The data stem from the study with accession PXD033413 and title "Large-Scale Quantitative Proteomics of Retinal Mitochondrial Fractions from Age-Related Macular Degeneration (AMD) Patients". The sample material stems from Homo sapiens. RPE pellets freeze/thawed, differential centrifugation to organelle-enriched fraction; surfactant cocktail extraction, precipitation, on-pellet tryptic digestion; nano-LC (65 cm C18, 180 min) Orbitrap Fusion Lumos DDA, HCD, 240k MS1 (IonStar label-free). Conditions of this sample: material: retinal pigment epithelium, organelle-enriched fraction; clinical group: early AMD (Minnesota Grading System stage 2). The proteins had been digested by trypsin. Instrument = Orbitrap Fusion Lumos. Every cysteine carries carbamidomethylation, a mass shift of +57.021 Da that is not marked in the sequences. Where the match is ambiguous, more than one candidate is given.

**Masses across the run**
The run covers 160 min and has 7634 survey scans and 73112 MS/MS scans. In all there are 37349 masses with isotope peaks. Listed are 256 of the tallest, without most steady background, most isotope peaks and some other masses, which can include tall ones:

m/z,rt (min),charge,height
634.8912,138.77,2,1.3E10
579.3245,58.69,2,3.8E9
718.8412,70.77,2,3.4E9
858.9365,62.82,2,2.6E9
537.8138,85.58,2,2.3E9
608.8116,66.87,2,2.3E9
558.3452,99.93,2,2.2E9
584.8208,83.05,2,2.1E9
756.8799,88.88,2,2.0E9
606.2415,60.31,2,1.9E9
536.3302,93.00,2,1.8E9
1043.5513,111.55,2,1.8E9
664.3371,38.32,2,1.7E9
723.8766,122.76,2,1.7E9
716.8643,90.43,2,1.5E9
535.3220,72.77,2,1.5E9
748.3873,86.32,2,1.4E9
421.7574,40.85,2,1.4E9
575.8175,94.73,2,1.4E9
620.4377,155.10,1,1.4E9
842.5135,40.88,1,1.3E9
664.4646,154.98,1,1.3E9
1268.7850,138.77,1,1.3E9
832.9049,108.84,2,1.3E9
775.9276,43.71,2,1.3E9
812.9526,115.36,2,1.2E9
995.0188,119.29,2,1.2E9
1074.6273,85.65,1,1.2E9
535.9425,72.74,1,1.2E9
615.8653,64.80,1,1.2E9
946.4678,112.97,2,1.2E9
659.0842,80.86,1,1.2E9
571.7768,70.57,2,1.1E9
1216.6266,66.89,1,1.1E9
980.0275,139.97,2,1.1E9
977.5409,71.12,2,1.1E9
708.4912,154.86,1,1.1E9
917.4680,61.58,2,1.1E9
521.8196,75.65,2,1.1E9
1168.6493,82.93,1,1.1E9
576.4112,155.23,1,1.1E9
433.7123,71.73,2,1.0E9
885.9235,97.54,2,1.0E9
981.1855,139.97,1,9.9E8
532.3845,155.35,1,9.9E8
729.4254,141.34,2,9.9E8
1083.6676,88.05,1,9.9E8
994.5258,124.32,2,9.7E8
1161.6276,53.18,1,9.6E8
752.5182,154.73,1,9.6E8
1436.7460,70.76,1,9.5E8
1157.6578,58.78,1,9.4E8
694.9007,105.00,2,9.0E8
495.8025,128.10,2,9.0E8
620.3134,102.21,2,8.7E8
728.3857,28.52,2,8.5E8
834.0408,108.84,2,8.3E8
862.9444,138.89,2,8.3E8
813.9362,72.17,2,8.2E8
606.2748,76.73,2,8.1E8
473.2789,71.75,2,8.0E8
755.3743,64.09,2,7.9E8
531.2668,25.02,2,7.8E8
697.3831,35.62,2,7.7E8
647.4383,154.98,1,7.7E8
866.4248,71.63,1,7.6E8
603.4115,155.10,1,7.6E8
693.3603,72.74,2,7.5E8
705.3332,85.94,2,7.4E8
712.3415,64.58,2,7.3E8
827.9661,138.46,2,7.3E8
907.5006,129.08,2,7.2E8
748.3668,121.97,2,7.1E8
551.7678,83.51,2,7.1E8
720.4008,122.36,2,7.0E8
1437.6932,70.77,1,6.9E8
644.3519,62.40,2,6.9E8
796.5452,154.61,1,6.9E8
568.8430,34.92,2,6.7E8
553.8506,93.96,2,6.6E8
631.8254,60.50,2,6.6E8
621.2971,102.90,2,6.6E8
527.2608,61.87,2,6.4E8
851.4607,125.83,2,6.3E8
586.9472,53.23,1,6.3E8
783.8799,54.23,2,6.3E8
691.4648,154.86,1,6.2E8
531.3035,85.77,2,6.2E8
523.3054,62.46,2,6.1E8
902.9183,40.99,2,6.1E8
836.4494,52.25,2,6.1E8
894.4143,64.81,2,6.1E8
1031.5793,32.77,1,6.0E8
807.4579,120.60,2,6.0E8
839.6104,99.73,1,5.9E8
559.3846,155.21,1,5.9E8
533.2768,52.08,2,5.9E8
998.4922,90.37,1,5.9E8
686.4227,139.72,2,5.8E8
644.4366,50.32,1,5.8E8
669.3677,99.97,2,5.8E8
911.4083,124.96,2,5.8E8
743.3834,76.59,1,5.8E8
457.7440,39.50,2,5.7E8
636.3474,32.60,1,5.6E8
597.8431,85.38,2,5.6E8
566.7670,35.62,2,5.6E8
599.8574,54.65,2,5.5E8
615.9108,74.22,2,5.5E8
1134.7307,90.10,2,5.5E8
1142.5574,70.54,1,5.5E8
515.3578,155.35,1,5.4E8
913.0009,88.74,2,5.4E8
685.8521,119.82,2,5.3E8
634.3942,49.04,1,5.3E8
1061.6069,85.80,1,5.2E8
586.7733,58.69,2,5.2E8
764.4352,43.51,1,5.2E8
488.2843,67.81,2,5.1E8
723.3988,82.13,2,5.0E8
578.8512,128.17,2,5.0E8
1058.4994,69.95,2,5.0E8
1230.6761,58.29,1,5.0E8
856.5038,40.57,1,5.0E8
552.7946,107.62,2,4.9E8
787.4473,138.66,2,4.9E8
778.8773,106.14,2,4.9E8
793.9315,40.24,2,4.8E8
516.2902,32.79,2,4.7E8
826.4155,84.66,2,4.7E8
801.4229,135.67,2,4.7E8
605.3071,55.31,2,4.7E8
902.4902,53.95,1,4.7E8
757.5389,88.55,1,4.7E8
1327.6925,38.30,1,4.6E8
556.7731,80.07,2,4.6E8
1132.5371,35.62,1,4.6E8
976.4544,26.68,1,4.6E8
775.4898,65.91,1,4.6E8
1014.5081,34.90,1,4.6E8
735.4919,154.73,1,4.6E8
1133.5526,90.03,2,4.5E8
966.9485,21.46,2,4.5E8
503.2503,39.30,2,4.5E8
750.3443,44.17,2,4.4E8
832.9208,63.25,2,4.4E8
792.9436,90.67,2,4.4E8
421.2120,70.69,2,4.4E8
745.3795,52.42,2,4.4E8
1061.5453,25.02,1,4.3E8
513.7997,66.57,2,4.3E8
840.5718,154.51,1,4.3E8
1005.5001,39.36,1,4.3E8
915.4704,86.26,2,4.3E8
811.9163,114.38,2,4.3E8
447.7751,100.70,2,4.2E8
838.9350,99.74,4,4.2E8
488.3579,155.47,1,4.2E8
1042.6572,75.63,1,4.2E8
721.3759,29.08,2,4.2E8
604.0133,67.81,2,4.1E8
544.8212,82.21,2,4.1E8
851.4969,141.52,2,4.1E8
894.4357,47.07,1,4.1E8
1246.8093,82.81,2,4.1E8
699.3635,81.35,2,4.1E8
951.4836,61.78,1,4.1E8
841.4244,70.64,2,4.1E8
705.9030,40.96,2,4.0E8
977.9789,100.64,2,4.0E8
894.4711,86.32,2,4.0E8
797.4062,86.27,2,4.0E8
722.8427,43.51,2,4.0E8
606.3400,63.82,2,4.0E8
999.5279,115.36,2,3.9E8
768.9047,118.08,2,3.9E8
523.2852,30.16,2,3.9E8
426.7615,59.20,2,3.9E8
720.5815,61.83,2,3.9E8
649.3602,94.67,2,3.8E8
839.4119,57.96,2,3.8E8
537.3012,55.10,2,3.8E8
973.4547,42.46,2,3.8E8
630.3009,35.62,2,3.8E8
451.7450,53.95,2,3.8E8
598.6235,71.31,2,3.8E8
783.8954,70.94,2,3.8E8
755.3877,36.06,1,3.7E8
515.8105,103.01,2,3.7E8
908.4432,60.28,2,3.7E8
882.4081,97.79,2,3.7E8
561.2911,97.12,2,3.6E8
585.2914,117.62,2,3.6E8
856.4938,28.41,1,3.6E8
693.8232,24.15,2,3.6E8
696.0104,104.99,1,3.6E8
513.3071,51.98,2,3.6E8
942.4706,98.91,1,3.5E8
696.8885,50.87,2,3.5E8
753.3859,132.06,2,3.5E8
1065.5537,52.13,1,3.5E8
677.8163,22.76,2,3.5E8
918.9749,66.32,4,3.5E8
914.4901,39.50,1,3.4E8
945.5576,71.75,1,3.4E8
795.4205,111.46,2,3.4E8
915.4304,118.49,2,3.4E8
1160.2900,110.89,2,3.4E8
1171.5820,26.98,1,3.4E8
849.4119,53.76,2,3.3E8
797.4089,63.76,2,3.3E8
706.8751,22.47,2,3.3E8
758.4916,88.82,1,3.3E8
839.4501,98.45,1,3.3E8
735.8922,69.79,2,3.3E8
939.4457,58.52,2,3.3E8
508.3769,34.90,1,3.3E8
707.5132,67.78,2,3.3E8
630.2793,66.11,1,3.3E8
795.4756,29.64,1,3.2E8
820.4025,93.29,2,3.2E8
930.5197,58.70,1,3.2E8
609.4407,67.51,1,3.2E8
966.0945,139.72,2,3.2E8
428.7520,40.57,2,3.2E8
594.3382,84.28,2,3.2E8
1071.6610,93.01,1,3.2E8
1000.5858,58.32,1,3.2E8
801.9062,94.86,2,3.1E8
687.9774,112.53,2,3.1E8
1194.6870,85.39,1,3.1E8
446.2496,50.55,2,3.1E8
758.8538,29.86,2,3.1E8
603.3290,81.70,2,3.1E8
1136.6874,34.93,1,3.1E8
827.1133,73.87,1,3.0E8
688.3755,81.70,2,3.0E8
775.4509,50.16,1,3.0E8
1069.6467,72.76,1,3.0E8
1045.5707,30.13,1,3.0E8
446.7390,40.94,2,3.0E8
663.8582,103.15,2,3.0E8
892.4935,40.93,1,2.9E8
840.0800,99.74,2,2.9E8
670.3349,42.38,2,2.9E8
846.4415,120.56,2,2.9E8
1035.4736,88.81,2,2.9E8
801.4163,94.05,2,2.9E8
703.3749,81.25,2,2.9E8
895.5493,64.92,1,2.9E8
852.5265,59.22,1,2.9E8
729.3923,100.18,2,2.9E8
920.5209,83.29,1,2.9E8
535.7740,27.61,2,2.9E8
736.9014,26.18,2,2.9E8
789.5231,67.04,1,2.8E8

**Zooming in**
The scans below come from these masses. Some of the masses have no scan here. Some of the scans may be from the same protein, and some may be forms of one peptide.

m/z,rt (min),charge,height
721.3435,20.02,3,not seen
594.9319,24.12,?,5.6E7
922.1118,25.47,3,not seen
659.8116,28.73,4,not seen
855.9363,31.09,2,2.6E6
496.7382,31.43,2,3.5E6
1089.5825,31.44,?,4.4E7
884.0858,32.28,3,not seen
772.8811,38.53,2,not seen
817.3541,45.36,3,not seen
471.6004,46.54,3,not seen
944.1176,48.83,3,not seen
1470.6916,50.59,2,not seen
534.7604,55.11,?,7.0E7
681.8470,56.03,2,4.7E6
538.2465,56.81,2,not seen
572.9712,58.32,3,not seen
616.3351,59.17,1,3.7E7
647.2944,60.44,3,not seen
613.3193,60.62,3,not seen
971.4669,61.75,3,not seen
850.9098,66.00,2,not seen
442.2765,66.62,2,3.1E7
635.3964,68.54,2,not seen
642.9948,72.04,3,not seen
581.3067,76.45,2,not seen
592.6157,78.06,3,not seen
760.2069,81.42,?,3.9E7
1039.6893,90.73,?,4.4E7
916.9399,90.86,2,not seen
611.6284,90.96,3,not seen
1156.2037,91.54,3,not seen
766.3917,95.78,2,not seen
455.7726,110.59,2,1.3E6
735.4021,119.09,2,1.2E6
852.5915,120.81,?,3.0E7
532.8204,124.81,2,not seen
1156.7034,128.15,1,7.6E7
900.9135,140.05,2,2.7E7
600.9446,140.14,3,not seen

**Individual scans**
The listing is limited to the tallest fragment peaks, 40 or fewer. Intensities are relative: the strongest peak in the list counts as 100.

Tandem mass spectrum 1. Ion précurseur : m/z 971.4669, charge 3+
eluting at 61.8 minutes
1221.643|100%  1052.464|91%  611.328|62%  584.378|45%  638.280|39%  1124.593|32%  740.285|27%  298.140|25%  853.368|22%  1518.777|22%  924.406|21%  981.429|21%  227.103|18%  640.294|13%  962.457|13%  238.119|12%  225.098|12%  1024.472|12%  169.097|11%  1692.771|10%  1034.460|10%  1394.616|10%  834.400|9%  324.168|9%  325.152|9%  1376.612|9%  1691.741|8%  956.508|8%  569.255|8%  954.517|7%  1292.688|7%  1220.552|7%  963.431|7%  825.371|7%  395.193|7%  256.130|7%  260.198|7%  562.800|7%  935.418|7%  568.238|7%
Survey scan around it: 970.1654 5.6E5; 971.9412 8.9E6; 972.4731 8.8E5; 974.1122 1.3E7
Possible sequences:
  SHVEDGDIAGAPASSPEAPPAEQDPVQLK - 99%
Protein: Ribosome-binding protein 1 (RRBP1, Q9P2E9)
Fragment annotation:
260.198 y2
584.378 y5
956.508 y8
1124.593 y10
562.800 y10++
1221.643 y11
611.328 y11++
1292.688 y12
1518.777 y14
225.098 b2
324.168 b3
568.238 b5
740.285 b7
853.368 b8
924.406 b9
981.429 b10
1052.464 b11
1220.552 b13
1394.616 b15
1691.741 b18
1034.460 b11-H2O
1376.612 b15-H2O
825.371 a8
1024.472 a11
169.097 int(AP)
227.103 int(PE)
238.119 int(PAS-H2O)
256.130 int(PAS)
298.140 int(PEA)
395.193 int(PEAP)
569.255 int(PASSPE)
638.280 int(PPAEQD)

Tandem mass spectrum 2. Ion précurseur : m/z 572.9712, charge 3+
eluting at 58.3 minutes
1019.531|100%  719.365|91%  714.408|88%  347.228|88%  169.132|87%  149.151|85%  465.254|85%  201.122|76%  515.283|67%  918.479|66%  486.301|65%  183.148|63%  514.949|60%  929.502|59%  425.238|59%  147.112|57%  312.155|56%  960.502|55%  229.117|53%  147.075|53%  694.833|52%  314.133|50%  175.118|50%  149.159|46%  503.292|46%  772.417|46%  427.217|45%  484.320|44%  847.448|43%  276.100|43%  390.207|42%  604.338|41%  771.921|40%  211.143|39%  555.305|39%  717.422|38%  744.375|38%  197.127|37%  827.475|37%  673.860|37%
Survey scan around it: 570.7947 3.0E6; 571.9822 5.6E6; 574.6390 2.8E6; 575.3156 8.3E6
Possible sequences:
  SSPVDLVTATDQKVEK - 90%
Protein: Inositol monophosphatase 1 (IMPA1, P29218)
Fragment annotation:
147.112 y1
847.448 y7
918.479 y8
1019.531 y9
673.860 y12++
771.921 y14++
514.949 y14+++
147.075 a2
312.155 int(PVD)
425.238 int(PVDL)
515.283 y14+++ 13C
772.417 y14++ 13C
Probable second peptide in the scan: WDQLTLSQR, charge 2, m/z 573.80; its peaks: y1 175.118, y3 390.207, y4 503.292, y5 604.338, y6 717.422, y8 960.502

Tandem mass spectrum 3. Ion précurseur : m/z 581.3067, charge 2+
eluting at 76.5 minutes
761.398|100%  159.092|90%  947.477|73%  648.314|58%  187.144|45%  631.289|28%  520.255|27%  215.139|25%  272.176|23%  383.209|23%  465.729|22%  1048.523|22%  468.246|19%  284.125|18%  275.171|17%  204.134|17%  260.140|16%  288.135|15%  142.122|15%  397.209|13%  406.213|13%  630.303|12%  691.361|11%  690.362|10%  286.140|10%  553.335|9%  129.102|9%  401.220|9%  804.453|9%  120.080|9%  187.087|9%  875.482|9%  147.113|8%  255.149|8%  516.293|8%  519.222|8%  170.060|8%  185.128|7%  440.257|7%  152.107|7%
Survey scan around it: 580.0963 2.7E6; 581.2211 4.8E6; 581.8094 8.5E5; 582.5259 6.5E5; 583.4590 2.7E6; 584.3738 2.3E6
Possible sequences:
  LTWLQNMAGK - 99%
Protein: Dedicator of cytokinesis protein 7 (DOCK7, Q96N67) (or a close relative)
Fragment annotation:
147.113 y1
204.134 y2
275.171 y3
406.213 y4
520.255 y5
648.314 y6
761.398 y7
947.477 y8
1048.523 y9
215.139 b2
401.220 b3
129.102 y1-H2O
631.289 y6-NH3
465.729 y8-NH3++
383.209 b3-H2O
187.144 a2
260.140 int(TW-CO)
288.135 int(TW)
159.092 imm(W)

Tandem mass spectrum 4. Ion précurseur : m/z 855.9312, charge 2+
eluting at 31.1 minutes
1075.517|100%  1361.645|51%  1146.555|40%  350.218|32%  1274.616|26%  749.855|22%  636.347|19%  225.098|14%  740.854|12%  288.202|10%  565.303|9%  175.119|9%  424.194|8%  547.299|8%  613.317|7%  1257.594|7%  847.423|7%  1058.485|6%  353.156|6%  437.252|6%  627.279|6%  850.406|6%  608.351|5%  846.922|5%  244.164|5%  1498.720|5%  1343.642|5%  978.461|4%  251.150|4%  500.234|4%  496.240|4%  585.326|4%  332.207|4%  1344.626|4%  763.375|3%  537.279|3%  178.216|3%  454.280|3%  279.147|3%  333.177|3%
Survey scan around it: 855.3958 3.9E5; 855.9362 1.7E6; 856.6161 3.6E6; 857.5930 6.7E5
Possible sequences:
  VLHSQAPQSSMQEIR - 99%
Protein: AarF domain-containing protein kinase 1 (ADCK1, Q86TW2)
Fragment annotation:
175.119 y1
288.202 y2
763.375 y6
850.406 y7
978.461 y8
1075.517 y9
1146.555 y10
1274.616 y11
1361.645 y12
749.855 y13++
350.218 b3
437.252 b4
565.303 b5
636.347 b6
1058.485 y9-NH3
1257.594 y11-NH3
1343.642 y12-H2O
1344.626 y12-NH3
740.854 y13-H2O++
332.207 b3-H2O
547.299 b5-H2O
608.351 a6
846.922 parent-H2O++
847.423 parent-NH3++
225.098 int(HS)
251.150 int(LH)
353.156 int(HSQ)
424.194 int(HSQA)

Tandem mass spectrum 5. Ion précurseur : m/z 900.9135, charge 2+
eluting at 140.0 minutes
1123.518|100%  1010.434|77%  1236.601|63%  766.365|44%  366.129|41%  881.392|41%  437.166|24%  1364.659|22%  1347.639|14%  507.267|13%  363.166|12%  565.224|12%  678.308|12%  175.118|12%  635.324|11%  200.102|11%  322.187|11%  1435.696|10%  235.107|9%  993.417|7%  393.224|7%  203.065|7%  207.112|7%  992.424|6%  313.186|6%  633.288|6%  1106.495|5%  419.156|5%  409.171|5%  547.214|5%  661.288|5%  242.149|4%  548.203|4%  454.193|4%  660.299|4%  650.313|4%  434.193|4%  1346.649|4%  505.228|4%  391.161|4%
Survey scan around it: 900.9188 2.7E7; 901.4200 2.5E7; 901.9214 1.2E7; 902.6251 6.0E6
Possible sequences:
  SDYAQLLEDMQNAFR - 99%
Protein: V-type proton ATPase catalytic subunit A (ATP6V1A, P38606)
Fragment annotation:
175.118 y1
322.187 y2
393.224 y3
507.267 y4
635.324 y5
766.365 y6
881.392 y7
1010.434 y8
1123.518 y9
1236.601 y10
1364.659 y11
1435.696 y12
203.065 b2
366.129 b3
437.166 b4
565.224 b5
678.308 b6
992.424 y8-H2O
993.417 y8-NH3
1106.495 y9-NH3
1346.649 y11-H2O
1347.639 y11-NH3
419.156 b4-H2O
547.214 b5-H2O
548.203 b5-NH3
660.299 b6-H2O
661.288 b6-NH3
409.171 a4
650.313 a6
200.102 int(AQ)
207.112 int(YA-CO)
235.107 int(YA)
242.149 int(QL)
313.186 int(AQL)
363.166 int(YAQ)

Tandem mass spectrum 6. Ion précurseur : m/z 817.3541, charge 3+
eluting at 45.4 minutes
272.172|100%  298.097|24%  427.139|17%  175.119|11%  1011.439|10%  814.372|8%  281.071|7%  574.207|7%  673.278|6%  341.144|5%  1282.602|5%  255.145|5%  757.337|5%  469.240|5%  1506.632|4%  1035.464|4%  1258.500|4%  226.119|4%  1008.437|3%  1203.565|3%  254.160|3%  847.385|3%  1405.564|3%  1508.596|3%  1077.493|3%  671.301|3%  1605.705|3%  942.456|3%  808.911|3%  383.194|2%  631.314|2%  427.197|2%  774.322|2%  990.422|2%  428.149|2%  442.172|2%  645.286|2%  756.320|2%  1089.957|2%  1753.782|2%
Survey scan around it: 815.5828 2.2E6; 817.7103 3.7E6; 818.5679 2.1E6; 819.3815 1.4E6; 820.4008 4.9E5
Possible sequences:
  CHEFVTFSCPGADKGPASDDPR - 99%
Protein: Protein kinase C beta type (PRKCB, P05771)
Fragment annotation:
175.119 y1
272.172 y2
757.337 y7
814.372 y8
942.456 y9
1282.602 y13
298.097 b2
427.139 b3
574.207 b4
673.278 b5
774.322 b6
1008.437 b8
1508.596 b13
1089.957 b20++
254.160 y2-H2O
255.145 y2-NH3
756.320 b6-H2O
990.422 b8-H2O
645.286 a5
226.119 int(PGA)
341.144 int(PGAD)
469.240 int(PGADK)

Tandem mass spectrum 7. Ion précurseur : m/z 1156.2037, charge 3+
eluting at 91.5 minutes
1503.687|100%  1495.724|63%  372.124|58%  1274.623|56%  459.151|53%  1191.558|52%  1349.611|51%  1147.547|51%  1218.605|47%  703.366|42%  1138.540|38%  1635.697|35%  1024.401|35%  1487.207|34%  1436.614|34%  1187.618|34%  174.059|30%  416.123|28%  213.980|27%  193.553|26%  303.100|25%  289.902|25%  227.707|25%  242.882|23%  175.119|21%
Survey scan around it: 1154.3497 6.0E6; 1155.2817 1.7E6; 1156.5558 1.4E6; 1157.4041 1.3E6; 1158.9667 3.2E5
Possible sequences:
  [+42.0106]-MESSPESLQPLEHGVAAGPASGTGSSQEGLQETR - 60%
Protein: Ubiquitin carboxyl-terminal hydrolase MINDY-2 (MINDY2, Q8NBR6), if the peptide is right
Fragment annotation:
175.119 y1
703.366 y6
1191.558 y11
1349.611 y13
1218.605 y25++
1495.724 y30++
174.059 b1
303.100 b2
1138.540 b23++
1487.207 y30-NH3++
372.124 b3-H2O
459.151 b4-H2O

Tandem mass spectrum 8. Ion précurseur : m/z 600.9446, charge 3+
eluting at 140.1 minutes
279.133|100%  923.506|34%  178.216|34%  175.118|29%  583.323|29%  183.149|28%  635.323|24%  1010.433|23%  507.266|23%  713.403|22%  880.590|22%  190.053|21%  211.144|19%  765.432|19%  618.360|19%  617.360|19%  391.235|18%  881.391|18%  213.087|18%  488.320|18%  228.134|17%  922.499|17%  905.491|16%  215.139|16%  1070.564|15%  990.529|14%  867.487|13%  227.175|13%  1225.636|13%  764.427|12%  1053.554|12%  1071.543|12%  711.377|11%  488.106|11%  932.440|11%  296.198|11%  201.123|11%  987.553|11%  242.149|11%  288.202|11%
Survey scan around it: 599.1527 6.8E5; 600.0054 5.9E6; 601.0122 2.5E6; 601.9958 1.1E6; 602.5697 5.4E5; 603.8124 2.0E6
The same neutral mass as scan 5, at another charge and at about the same time. Recurring here: that scan's y1, y4, y5, y7 and y8.
Possible sequences:
  SDYAQLLEDMQNAFR - 90%
Protein: V-type proton ATPase catalytic subunit A (ATP6V1A, P38606)
Fragment annotation:
175.118 y1
507.266 y4
635.323 y5
881.391 y7
1010.433 y8
Probable second peptide in the scan: VQSLQATFGTFESILR, charge 3, m/z 599.66; its peaks: b2 228.134, y2 288.202, y4 488.320, y5 617.360, y6 764.427, y8 922.499

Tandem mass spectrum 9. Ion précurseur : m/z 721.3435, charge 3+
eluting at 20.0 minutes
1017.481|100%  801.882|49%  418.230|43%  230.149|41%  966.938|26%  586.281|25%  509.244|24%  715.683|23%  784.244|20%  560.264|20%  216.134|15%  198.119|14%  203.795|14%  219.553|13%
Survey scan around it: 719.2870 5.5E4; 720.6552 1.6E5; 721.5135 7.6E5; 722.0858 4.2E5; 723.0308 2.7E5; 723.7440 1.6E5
Possible sequences:
  TKSDGAPASDSKPGSSEAAPSSK - 60%
Protein: Brain acid soluble protein 1 (BASP1, P80723), if the peptide is right
Fragment annotation:
418.230 y4
1017.481 y11
509.244 y11++
801.882 y17++
966.938 y21++
230.149 b2
560.264 b6
216.134 y2-H2O
586.281 int(PASDSK)

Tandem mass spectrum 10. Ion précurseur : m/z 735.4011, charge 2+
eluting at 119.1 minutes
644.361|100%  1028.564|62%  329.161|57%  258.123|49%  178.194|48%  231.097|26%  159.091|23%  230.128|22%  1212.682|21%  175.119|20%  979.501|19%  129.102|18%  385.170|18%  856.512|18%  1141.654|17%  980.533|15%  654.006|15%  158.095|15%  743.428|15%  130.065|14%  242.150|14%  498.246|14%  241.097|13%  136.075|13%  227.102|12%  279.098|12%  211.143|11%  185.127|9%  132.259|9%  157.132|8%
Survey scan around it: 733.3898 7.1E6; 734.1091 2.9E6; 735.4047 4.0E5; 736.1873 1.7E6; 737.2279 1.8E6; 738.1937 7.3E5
Possible sequences:
  WAALGDLVPSAELK - 90%
Protein: TBC1 domain family member 2A (TBC1D2, Q9BYX2)
Fragment annotation:
644.361 y6
743.428 y7
856.512 y8
1028.564 y10
1141.654 y11
1212.682 y12
258.123 b2
329.161 b3
129.102 y1-H2O
230.128 a2
157.132 int(AL-CO)
185.127 int(AL)
242.150 int(ALG)
385.170 int(PSAE)
159.091 imm(W)

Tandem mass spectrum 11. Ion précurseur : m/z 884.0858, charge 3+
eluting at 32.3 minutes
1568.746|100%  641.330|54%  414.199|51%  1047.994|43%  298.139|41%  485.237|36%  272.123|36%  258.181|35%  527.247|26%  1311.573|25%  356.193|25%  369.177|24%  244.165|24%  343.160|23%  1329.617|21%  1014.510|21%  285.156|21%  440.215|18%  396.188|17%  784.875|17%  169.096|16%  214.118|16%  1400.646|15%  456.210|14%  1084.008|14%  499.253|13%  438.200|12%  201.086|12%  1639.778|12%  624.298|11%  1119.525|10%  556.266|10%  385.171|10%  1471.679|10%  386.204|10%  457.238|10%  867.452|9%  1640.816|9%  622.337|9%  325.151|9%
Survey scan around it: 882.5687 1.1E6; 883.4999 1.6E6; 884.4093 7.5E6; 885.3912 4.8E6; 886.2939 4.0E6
Possible sequences:
  AAEAAAAPAESAAPAAGEEPSKE[+14.0157]EGEPK - 10%
  AAEAAAAPAESAAPAAGEEPSKEE[+14.0157]GEPK - 10%
  AAEAAAAPAESAAPAAGEEPSKEEGE[+14.0157]PK - 10%
Same sequence; the site is what is uncertain.
Protein: Brain acid soluble protein 1 (BASP1, P80723), if the peptide is right
Fragment annotation, taking the likeliest candidate:
244.165 y2
1014.510 y9
1329.617 y12
1400.646 y13
1471.679 y14
1568.746 y15
784.875 y15++
1639.778 y16
1047.994 y21++
272.123 b3
343.160 b4
414.199 b5
485.237 b6
556.266 b7
325.151 b4-H2O
396.188 b5-H2O
386.204 a5
457.238 a6
169.096 int(AP)
201.086 int(AE)
214.118 int(AAA)
285.156 int(AAAA)
298.139 int(PAE)
369.177 int(APAE)
385.171 int(PAES)
456.210 int(PAESA)
527.247 int(PAESAA)

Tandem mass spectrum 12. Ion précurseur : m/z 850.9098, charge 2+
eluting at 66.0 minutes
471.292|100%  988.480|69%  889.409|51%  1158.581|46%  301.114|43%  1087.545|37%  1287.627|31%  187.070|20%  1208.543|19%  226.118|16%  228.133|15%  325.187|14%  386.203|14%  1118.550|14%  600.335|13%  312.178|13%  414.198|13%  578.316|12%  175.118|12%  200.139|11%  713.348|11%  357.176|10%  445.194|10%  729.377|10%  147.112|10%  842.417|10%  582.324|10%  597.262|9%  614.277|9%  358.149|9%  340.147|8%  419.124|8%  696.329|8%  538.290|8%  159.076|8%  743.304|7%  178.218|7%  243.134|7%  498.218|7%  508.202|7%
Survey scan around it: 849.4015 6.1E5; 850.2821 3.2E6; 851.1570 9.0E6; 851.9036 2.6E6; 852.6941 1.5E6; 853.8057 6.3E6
Possible sequences:
  GENLEAVVCEEPQVK - 99%
Protein: CD99 antigen-like protein 2 (CD99L2, Q8TCZ2)
Fragment annotation:
147.112 y1
471.292 y4
600.335 y5
729.377 y6
889.409 y7
988.480 y8
1087.545 y9
1158.581 y10
1287.627 y11
187.070 b2
301.114 b3
414.198 b4
614.277 b6
713.348 b7
582.324 y5-H2O
159.076 a2
386.203 a4
200.139 int(NL-CO)
226.118 int(PQ)
228.133 int(NL)
243.134 int(LE)
325.187 int(PQV)
357.176 int(ENL)
419.124 int(CEE)

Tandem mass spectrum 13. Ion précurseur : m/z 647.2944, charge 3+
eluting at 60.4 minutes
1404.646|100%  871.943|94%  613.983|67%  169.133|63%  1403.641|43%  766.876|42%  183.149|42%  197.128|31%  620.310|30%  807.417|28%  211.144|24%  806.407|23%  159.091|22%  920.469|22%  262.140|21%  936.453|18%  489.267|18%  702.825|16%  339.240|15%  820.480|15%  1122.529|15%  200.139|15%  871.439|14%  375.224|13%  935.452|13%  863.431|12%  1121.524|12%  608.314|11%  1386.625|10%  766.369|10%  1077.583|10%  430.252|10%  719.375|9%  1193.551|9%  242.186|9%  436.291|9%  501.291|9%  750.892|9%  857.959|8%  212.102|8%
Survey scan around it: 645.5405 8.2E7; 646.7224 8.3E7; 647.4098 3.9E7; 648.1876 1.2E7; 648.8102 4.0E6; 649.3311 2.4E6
Possible sequences: no confident match
Seems to contain ions of: VPPIKPNAGEESVMNLDK, charge 3, m/z 646.67; its peaks: b2 197.128, y2 262.140, y3 375.224, y4 489.267, y5 620.310, y6 719.375, y7 806.407, y8 935.452, y13 1403.641

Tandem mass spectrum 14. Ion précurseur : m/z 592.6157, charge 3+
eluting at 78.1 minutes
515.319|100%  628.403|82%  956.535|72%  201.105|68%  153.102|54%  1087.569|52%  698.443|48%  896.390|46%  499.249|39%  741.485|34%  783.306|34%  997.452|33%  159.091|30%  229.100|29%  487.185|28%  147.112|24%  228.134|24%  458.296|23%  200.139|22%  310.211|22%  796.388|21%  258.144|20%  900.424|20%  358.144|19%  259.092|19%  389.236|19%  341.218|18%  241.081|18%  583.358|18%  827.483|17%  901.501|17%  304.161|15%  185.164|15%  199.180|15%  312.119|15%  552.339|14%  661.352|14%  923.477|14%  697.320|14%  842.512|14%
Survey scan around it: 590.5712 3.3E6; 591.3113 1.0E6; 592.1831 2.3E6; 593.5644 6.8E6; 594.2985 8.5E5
Possible sequences:
  EAEEEEASCLLGPTLK - 85%
Protein: Taperin (TPRN, Q4KMQ1)
Fragment annotation:
147.112 y1
458.296 y4
515.319 y5
628.403 y6
741.485 y7
312.119 b3-H2O

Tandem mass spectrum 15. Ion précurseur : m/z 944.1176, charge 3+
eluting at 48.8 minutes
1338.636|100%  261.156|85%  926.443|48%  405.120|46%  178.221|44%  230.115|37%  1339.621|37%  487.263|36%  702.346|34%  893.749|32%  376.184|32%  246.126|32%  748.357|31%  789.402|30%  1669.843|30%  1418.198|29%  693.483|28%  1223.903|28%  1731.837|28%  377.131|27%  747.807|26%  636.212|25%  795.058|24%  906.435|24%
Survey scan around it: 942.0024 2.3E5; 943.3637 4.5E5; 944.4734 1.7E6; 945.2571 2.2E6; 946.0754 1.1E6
Possible sequences:
  TQSGSSLSLASAATTEPESVHSGGTPSQR - 90%
Protein: Calmodulin-regulated spectrin-associated protein 1 (CAMSAP1, Q5T5Y3)
Fragment annotation:
487.263 y4
702.346 y7
926.443 y9
1338.636 y13
906.435 y18++
230.115 b2
748.357 b8

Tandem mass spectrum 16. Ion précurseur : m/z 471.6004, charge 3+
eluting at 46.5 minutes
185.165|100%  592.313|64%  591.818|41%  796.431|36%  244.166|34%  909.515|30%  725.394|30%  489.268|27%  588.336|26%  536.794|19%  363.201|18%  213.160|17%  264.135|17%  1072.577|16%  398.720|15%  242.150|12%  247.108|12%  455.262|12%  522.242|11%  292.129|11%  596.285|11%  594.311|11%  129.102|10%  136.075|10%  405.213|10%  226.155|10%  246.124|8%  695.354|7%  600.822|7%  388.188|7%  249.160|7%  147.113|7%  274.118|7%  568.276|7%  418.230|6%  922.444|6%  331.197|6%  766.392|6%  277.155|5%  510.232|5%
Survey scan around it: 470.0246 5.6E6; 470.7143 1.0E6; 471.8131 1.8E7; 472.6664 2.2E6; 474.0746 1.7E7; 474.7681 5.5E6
Possible sequences:
  VIQYLAHVASSPK - 99%
Protein: Myosin-14 (MYH14, Q7Z406)
Fragment annotation:
147.113 y1
244.166 y2
331.197 y3
418.230 y4
489.268 y5
588.336 y6
725.394 y7
363.201 y7++
796.431 y8
398.720 y8++
909.515 y9
455.262 y9++
1072.577 y10
536.794 y10++
600.822 y11++
213.160 b2
129.102 y1-H2O
226.155 y2-H2O
591.818 y11-H2O++
592.313 y11-NH3++
185.165 a2
242.150 int(IQ)
249.160 int(YL-CO)
264.135 int(QY-CO)
277.155 int(YL)
292.129 int(QY)
405.213 int(IQY)
136.075 imm(Y)

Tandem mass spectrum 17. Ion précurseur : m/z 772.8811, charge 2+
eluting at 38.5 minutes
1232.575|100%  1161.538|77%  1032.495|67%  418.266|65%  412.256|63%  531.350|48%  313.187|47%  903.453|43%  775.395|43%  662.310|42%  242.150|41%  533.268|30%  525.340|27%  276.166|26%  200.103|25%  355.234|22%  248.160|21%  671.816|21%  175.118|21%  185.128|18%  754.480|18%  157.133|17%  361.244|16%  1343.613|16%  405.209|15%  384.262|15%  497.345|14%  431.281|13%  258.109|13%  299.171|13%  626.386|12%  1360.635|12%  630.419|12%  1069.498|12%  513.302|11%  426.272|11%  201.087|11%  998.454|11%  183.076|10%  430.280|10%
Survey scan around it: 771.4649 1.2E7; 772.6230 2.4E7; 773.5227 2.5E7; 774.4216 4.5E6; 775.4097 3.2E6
Possible sequences:
  LAQAEEQLEQETR - 99%
Protein: Myosin-14 (MYH14, Q7Z406)
Fragment annotation:
175.118 y1
276.166 y2
405.209 y3
533.268 y4
662.310 y5
775.395 y6
903.453 y7
1032.495 y8
1161.538 y9
1232.575 y10
1360.635 y11
185.128 b2
313.187 b3
1343.613 y11-NH3
671.816 y11-H2O++
157.133 a2
183.076 int(AE-H2O)
200.103 int(AQ)
201.087 int(AE)
242.150 int(QL)
258.109 int(EQ)

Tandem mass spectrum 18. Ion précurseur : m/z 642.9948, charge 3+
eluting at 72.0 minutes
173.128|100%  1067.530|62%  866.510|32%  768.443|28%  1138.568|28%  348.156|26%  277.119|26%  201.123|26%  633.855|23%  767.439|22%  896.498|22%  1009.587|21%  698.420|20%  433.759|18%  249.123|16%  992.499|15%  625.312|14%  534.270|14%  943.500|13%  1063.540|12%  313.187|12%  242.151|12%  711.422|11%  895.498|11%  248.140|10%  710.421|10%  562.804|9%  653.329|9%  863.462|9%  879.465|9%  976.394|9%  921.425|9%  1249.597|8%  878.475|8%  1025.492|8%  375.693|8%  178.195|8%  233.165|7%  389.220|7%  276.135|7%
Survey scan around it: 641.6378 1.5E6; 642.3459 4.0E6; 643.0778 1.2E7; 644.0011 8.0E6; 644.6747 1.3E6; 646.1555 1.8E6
Possible sequences:
  TVFEALQAPACHENLVK - 60%
Protein: AP-2 complex subunit alpha-2 (AP2A2, O94973), if the peptide is right
Fragment annotation:
1067.530 y9
534.270 y9++
1138.568 y10
201.123 b2
1249.597 y11-NH3
625.312 y11-NH3++
173.128 a2
313.187 int(ALQ)
348.156 int(FEA)

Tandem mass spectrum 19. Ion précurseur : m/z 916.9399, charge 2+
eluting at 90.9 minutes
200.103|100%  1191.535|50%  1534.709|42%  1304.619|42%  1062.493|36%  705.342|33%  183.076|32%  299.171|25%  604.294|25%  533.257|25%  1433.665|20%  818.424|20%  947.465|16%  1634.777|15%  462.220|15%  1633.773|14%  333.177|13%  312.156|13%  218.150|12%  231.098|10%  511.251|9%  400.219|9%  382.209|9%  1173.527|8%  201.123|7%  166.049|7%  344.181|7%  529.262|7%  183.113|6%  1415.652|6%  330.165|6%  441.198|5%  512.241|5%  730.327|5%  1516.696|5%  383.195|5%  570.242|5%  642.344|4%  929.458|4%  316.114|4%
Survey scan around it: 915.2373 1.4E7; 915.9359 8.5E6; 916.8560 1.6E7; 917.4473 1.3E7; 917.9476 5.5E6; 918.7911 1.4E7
Possible sequences:
  AQVTELEDELTAAEDAK - 99%
Protein: Myosin-14 (MYH14, Q7Z406)
Fragment annotation:
218.150 y2
333.177 y3
462.220 y4
533.257 y5
604.294 y6
705.342 y7
818.424 y8
947.465 y9
1062.493 y10
1191.535 y11
1304.619 y12
1433.665 y13
1534.709 y14
1633.773 y15
200.103 b2
299.171 b3
400.219 b4
529.262 b5
642.344 b6
201.123 y2-NH3
929.458 y9-H2O
1173.527 y11-H2O
1415.652 y13-H2O
1516.696 y14-H2O
183.076 b2-NH3
382.209 b4-H2O
383.195 b4-NH3
511.251 b5-H2O
231.098 int(TE)
312.156 int(VTE-H2O)
316.114 int(AED)
330.165 int(VTE)
344.181 int(TEL)
1634.777 y15 13C

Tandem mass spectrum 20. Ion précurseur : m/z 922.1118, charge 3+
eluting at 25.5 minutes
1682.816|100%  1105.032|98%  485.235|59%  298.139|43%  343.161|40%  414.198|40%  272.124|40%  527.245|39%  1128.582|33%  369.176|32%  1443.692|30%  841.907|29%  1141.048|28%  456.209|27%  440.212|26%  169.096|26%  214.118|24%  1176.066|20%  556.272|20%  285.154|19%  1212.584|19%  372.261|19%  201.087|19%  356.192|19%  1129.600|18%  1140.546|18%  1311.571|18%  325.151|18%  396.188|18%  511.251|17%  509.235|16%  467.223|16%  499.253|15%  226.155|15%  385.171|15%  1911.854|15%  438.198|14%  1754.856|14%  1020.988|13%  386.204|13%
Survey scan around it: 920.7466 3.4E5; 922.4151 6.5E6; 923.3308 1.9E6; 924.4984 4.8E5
Possible sequences:
  AAEAAAAPAESAAPAAGEEPSKEEGEPKK - 90%
Protein: Brain acid soluble protein 1 (BASP1, P80723)
Fragment annotation:
372.261 y3
1128.582 y10
1443.692 y13
1682.816 y16
841.907 y16++
1020.988 y20++
1105.032 y22++
1140.546 y23++
1176.066 y24++
272.124 b3
343.161 b4
414.198 b5
485.235 b6
556.272 b7
325.151 b4-H2O
396.188 b5-H2O
467.223 b6-H2O
386.204 a5
169.096 int(AP)
201.087 int(AE)
214.118 int(AAA)
226.155 int(PK)
285.154 int(AAAA)
298.139 int(PAE)
369.176 int(APAE)
385.171 int(PAES)
456.209 int(PAESA)
527.245 int(PAESAA)
1141.048 y23++ 13C

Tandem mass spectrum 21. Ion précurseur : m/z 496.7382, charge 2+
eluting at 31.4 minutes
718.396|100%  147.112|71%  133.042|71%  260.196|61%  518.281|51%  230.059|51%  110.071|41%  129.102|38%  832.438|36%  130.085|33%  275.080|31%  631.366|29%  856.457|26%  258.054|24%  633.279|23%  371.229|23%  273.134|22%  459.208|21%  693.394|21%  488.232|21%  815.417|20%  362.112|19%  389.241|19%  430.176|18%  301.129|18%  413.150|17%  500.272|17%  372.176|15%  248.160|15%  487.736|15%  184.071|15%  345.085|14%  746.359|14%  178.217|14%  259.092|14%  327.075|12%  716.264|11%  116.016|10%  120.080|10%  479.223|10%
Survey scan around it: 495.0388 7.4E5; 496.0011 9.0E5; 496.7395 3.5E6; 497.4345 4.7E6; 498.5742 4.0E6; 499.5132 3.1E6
Possible sequences:
  CNSLEEIK - 99%
Protein: Spectrin alpha chain, non-erythrocytic 1 (SPTAN1, Q13813)
Fragment annotation:
147.112 y1
260.196 y2
389.241 y3
518.281 y4
631.366 y5
718.396 y6
832.438 y7
275.080 b2
362.112 b3
129.102 y1-H2O
130.085 y1-NH3
371.229 y3-H2O
500.272 y4-H2O
815.417 y7-NH3
258.054 b2-NH3
345.085 b3-NH3
133.042 a1
487.736 parent-H2O++
259.092 int(EE)
372.176 int(LEE)
459.208 int(SLEE)

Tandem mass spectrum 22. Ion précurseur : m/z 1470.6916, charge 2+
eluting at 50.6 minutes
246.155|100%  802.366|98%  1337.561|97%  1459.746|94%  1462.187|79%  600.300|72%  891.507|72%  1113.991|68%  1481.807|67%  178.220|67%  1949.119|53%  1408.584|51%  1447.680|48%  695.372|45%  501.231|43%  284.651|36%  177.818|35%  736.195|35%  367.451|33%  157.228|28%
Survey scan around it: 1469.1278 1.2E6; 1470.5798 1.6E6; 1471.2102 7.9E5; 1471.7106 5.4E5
Possible sequences:
  AGTAEAVIPENHEVLAGPDEHPQDTDAR as its M+1 isotope - 90%
Protein: Ubiquitin carboxyl-terminal hydrolase MINDY-1 (MINDY1, Q8N5J2)
Fragment annotation:
246.155 y2
802.366 y7
1337.561 y12
1408.584 y13
1113.991 y20++
501.231 b6
600.300 b7
695.372 b8-H2O

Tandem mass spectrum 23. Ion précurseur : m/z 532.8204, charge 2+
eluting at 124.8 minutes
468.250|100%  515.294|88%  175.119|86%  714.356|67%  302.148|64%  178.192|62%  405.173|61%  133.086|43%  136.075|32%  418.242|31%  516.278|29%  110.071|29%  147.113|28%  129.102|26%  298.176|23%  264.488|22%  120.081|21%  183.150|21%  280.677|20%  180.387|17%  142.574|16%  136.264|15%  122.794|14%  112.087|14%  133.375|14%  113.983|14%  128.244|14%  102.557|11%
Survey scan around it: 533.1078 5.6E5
Possible sequences: unknown

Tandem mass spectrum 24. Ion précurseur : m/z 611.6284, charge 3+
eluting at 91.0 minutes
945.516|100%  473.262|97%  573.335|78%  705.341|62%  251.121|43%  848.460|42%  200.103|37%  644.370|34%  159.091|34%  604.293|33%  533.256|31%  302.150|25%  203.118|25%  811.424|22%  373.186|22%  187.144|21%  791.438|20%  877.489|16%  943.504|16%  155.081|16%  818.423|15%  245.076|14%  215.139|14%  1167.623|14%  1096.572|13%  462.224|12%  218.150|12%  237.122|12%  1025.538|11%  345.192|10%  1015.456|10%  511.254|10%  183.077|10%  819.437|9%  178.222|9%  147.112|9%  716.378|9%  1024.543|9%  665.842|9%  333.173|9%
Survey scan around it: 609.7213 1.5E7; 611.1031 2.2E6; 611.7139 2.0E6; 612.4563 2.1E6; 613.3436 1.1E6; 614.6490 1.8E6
Same neutral mass as scan 19, in a different charge state and at about the same time. Shared peaks include scan 19's b2, y2, y3, y5, y6, y7 and y8.
Possible sequences:
  AQVTELEDELTAAEDAK - 99%
Protein: Myosin-14 (MYH14, Q7Z406)
Fragment annotation:
147.112 y1
218.150 y2
333.173 y3
533.256 y5
604.293 y6
705.341 y7
818.423 y8
200.103 b2
1015.456 b9
183.077 b2-NH3
511.254 b5-H2O

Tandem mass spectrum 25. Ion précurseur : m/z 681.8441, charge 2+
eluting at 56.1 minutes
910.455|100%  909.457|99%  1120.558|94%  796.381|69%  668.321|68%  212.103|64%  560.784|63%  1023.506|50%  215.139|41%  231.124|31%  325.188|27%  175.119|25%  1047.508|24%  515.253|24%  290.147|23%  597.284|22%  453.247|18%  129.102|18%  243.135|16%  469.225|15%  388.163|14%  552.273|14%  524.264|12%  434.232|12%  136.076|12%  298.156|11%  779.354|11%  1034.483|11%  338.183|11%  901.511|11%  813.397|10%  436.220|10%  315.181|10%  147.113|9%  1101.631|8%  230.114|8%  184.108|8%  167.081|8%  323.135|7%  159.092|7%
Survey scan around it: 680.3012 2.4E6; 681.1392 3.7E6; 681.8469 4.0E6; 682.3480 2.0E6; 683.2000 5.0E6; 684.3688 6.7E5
Possible sequences:
  LEPNLQAQMYR - 99%
Protein: AP-2 complex subunit alpha-2 (AP2A2, O94973)
Fragment annotation:
175.119 y1
338.183 y2
469.225 y3
597.284 y4
668.321 y5
796.381 y6
909.457 y7
1023.506 y8
1120.558 y9
560.784 y9++
243.135 b2
779.354 y6-NH3
552.273 y9-NH3++
436.220 b4-H2O
215.139 a2
184.108 int(PN-CO)
212.103 int(PN)
325.188 int(PNL)
453.247 int(PNLQ)
136.076 imm(Y)
910.455 y7 13C

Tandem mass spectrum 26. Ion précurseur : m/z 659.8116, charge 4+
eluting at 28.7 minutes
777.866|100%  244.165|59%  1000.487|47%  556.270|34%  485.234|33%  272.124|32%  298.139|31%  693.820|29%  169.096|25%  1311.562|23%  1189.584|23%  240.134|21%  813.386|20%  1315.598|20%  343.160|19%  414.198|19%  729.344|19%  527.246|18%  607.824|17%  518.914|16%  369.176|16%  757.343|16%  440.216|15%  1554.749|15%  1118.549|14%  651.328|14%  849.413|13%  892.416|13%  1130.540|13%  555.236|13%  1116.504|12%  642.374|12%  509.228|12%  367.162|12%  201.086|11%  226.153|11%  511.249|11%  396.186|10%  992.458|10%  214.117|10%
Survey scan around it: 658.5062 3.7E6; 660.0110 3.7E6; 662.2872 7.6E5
Relative to scan 20, the neutral mass is about 128.10 Da lighter. Shared peaks include that scan's b3, b4, b5, b6 and b7. Shifted by that mass, divided by the ion's charge: scan 20's y3 to 244.165 (y2 here), y10 to 1000.487 (y9 here), y13 to 1315.598 (y12 here), y16++ to 777.866 (y15++ here).
Possible sequences:
  AAEAAAAPAESAAPAAGEEPSKEEGEPK - 99%
Protein: Brain acid soluble protein 1 (BASP1, P80723)
Fragment annotation:
244.165 y2
1000.487 y9
1315.598 y12
693.820 y13++
729.344 y14++
777.866 y15++
518.914 y15+++
813.386 y16++
892.416 y18++
992.458 y20++
272.124 b3
343.160 b4
414.198 b5
485.234 b6
556.270 b7
226.153 y2-H2O
396.186 b5-H2O
169.096 int(AP)
201.086 int(AE)
214.117 int(AAA)
240.134 int(AAP)
298.139 int(PAE)
369.176 int(APAE)
527.246 int(PAESAA)
555.236 int(PAAGEE)

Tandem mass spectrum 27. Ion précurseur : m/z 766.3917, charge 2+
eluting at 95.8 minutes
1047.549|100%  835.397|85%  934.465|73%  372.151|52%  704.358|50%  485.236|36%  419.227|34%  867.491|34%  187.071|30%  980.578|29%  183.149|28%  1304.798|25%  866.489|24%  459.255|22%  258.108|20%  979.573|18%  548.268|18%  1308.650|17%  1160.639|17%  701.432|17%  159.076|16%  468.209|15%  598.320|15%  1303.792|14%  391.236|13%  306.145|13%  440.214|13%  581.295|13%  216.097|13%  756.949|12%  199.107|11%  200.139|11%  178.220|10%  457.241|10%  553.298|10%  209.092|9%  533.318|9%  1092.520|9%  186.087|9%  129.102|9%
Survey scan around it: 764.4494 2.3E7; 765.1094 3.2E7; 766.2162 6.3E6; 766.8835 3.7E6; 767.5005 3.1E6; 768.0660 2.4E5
Possible sequences:
  DAANILVMGVENSAK - 99%
Protein: Required for meiotic nuclear division protein 1 homolog (RMND1, Q9NWS8)
Fragment annotation:
419.227 y4
548.268 y5
704.358 y7
835.397 y8
934.465 y9
1047.549 y10
1160.639 y11
187.071 b2
258.108 b3
372.151 b4
485.236 b5
598.320 b6
129.102 y1-H2O
200.139 y2-H2O
468.209 b5-NH3
581.295 b6-NH3
159.076 a2
457.241 a5
186.087 int(AN)

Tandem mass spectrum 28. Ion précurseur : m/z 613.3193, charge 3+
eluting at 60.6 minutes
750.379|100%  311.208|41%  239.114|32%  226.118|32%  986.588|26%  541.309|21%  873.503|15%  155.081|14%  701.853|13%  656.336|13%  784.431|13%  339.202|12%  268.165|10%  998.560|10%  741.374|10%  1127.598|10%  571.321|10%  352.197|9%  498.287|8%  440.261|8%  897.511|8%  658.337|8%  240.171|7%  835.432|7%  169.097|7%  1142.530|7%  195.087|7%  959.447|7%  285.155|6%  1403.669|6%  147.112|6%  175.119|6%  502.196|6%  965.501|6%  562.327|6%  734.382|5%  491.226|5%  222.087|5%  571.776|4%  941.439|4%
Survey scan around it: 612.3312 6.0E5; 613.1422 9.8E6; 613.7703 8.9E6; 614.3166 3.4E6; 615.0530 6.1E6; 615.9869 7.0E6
Possible sequences:
  APGIPSGMETLKDTPAPR - 99%
Protein: Sulfotransferase 1A1 (SULT1A1, P50225)
Fragment annotation:
175.119 y1
440.261 y4
541.309 y5
656.336 y6
784.431 y7
897.511 y8
998.560 y9
1127.598 y10
658.337 y12++
701.853 y13++
750.379 y14++
835.432 y16++
169.097 b2
226.118 b3
339.202 b4
941.439 b10
741.374 y14-H2O++
311.208 a4
155.081 int(PG)
268.165 int(PGI)
502.196 int(PSGME)
Probable second peptide in the scan: THIDTVINALK, charge 2, m/z 612.85; its peaks: y1 147.112, b2 239.114, b3 352.197, y8 873.503, b9 965.501, y9 986.588

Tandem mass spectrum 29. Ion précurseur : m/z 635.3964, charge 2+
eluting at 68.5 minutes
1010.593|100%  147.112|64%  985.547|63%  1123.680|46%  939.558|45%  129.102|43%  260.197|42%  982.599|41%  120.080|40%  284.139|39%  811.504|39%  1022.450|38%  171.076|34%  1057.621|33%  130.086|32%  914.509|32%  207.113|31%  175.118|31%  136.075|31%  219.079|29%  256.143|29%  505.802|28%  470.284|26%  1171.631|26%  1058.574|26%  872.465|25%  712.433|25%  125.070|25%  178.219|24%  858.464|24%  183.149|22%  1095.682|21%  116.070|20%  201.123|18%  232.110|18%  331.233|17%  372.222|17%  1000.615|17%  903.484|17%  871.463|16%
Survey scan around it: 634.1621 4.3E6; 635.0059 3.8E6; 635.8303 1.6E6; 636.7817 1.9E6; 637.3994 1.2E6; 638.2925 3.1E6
Possible sequences:
  LRLEVTVQALK - 99%
Protein: Myosin-14 (MYH14, Q7Z406)
Fragment annotation:
147.112 y1
260.197 y2
331.233 y3
712.433 b6
811.504 b7
939.558 b8
470.284 b8++
1010.593 b9
505.802 b9++
1123.680 b10
129.102 y1-H2O
130.086 y1-NH3
982.599 y9-H2O
1095.682 a10
201.123 int(VT)

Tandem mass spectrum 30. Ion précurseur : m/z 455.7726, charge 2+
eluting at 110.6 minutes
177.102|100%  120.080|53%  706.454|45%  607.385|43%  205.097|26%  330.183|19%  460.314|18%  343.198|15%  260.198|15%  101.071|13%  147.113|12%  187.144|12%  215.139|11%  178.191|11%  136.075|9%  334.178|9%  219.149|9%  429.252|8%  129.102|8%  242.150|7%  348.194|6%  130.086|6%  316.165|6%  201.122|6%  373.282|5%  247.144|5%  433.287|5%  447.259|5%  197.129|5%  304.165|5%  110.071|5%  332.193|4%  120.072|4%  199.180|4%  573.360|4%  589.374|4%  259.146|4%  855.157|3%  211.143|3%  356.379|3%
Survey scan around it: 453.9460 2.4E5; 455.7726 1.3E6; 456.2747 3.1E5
Possible sequences:
  GFVFSLIK - 99%
Protein: Dedicator of cytokinesis protein 7 (DOCK7, Q96N67)
Fragment annotation:
147.113 y1
260.198 y2
373.282 y3
460.314 y4
607.385 y5
706.454 y6
205.097 b2
304.165 b3
129.102 y1-H2O
130.086 y1-NH3
589.374 y5-H2O
177.102 a2
447.259 parent-NH3++
201.122 int(SL)
219.149 int(FV-CO)
247.144 int(FV)
316.165 int(VFS-H2O)
330.183 int(FSL-H2O)
334.178 int(VFS)
348.194 int(FSL)
120.080 imm(F)

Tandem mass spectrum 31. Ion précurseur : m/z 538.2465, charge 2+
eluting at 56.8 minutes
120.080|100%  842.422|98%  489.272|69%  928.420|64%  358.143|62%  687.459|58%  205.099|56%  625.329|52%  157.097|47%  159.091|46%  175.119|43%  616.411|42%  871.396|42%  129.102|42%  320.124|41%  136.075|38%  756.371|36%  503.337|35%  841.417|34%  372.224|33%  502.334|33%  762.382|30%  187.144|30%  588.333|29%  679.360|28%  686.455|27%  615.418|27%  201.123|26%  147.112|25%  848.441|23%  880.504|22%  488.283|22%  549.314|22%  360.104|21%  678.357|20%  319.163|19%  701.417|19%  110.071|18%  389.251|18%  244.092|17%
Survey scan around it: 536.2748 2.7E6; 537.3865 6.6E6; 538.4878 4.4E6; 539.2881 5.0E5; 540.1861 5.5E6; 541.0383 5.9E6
Possible sequences:
  FGDMSYSIR - 99%
Protein: Tumor protein D53 (TPD52L1, Q16890)
Fragment annotation:
175.119 y1
625.329 y5
756.371 y6
871.396 y7
928.420 y8
205.099 b2
320.124 b3
120.080 imm(F)
136.075 imm(Y)
Probable second peptide in the scan: GSDQAIITLR, charge 2, m/z 537.30; its peaks: y3 389.251, y4 502.334, y5 615.418, y6 686.455

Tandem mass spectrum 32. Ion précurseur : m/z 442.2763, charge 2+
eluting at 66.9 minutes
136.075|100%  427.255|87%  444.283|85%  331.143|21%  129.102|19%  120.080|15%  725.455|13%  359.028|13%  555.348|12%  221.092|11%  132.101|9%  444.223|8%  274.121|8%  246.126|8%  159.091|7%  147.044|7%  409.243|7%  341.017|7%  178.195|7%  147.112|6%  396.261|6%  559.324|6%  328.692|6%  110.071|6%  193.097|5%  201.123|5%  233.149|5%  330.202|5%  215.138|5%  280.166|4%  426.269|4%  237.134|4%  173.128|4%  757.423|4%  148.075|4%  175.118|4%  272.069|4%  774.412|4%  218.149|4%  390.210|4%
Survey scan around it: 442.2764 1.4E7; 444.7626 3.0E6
Possible sequences:
  KLGPQRGK - 60%
Protein: FOXL2 neighbor protein (FOXL2NB, Q6ZUU3), if the peptide is right
Fragment annotation:
147.112 y1
396.261 b4
129.102 y1-H2O

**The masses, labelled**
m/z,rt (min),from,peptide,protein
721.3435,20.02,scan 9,TKSDGAPASDSKPGSSEAAPSSK (uncertain),"BASP1, if the peptide is right"
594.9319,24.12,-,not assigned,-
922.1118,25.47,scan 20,AAEAAAAPAESAAPAAGEEPSKEEGEPKK,BASP1
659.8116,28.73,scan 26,AAEAAAAPAESAAPAAGEEPSKEEGEPK,BASP1
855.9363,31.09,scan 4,VLHSQAPQSSMQEIR,ADCK1
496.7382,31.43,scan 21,CNSLEEIK,SPTAN1
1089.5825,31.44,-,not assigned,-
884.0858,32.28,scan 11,AAEAAAAPAESAAPAAGEEPSKE[+14.0157]EGEPK (only a guess),"BASP1, if the peptide is right"
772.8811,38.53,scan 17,LAQAEEQLEQETR,MYH14
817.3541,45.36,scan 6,CHEFVTFSCPGADKGPASDDPR,PRKCB
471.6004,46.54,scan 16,VIQYLAHVASSPK,MYH14
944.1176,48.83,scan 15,TQSGSSLSLASAATTEPESVHSGGTPSQR,CAMSAP1
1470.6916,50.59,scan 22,AGTAEAVIPENHEVLAGPDEHPQDTDAR as its M+1 isotope,MINDY1
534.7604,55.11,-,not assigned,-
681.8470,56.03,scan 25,LEPNLQAQMYR,AP2A2
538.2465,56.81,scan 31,FGDMSYSIR,TPD52L1
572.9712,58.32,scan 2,SSPVDLVTATDQKVEK,IMPA1
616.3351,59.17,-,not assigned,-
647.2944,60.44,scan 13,not assigned,-
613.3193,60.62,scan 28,APGIPSGMETLKDTPAPR,SULT1A1
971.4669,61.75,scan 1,SHVEDGDIAGAPASSPEAPPAEQDPVQLK,RRBP1
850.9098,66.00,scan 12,GENLEAVVCEEPQVK,CD99L2
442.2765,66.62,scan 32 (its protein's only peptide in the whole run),KLGPQRGK (uncertain),"FOXL2NB, if the peptide is right (rests on one peptide)"
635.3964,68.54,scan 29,LRLEVTVQALK,MYH14
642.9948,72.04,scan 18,TVFEALQAPACHENLVK (uncertain),"AP2A2, if the peptide is right"
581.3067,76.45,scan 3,LTWLQNMAGK,DOCK7 (or a close relative)
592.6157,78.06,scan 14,EAEEEEASCLLGPTLK,TPRN
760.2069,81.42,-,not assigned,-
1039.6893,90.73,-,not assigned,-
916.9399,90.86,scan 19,AQVTELEDELTAAEDAK,MYH14
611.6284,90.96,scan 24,AQVTELEDELTAAEDAK,MYH14
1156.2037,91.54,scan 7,[+42.0106]-MESSPESLQPLEHGVAAGPASGTGSSQEGLQETR (uncertain),"MINDY2, if the peptide is right"
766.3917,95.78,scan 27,DAANILVMGVENSAK,RMND1
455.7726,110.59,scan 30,GFVFSLIK,DOCK7
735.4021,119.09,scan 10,WAALGDLVPSAELK,TBC1D2
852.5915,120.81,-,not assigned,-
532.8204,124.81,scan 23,not assigned,-
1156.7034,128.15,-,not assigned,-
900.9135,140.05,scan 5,SDYAQLLEDMQNAFR,ATP6V1A
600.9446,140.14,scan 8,SDYAQLLEDMQNAFR,ATP6V1A

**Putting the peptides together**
- Scans 3 and 30: 2 peptides of Dedicator of cytokinesis protein 7 (DOCK7, Q96N67). These scans cover residues 1088-1095 and 1688-1697 of its 2140 residues. 1 of the peptides could also come from a close relative.
- Scans 16, 17, 19, 24 and 29: 4 peptides of Myosin-14 (MYH14, Q7Z406). These scans cover residues 211-223, 1563-1590 and 1840-1852 of its 1995 residues.
- Scans 20 and 26: 2 peptides of Brain acid soluble protein 1 (BASP1, P80723). These scans cover residues 122-150 of its 227 residues. Scans 9 and 11 may belong here too.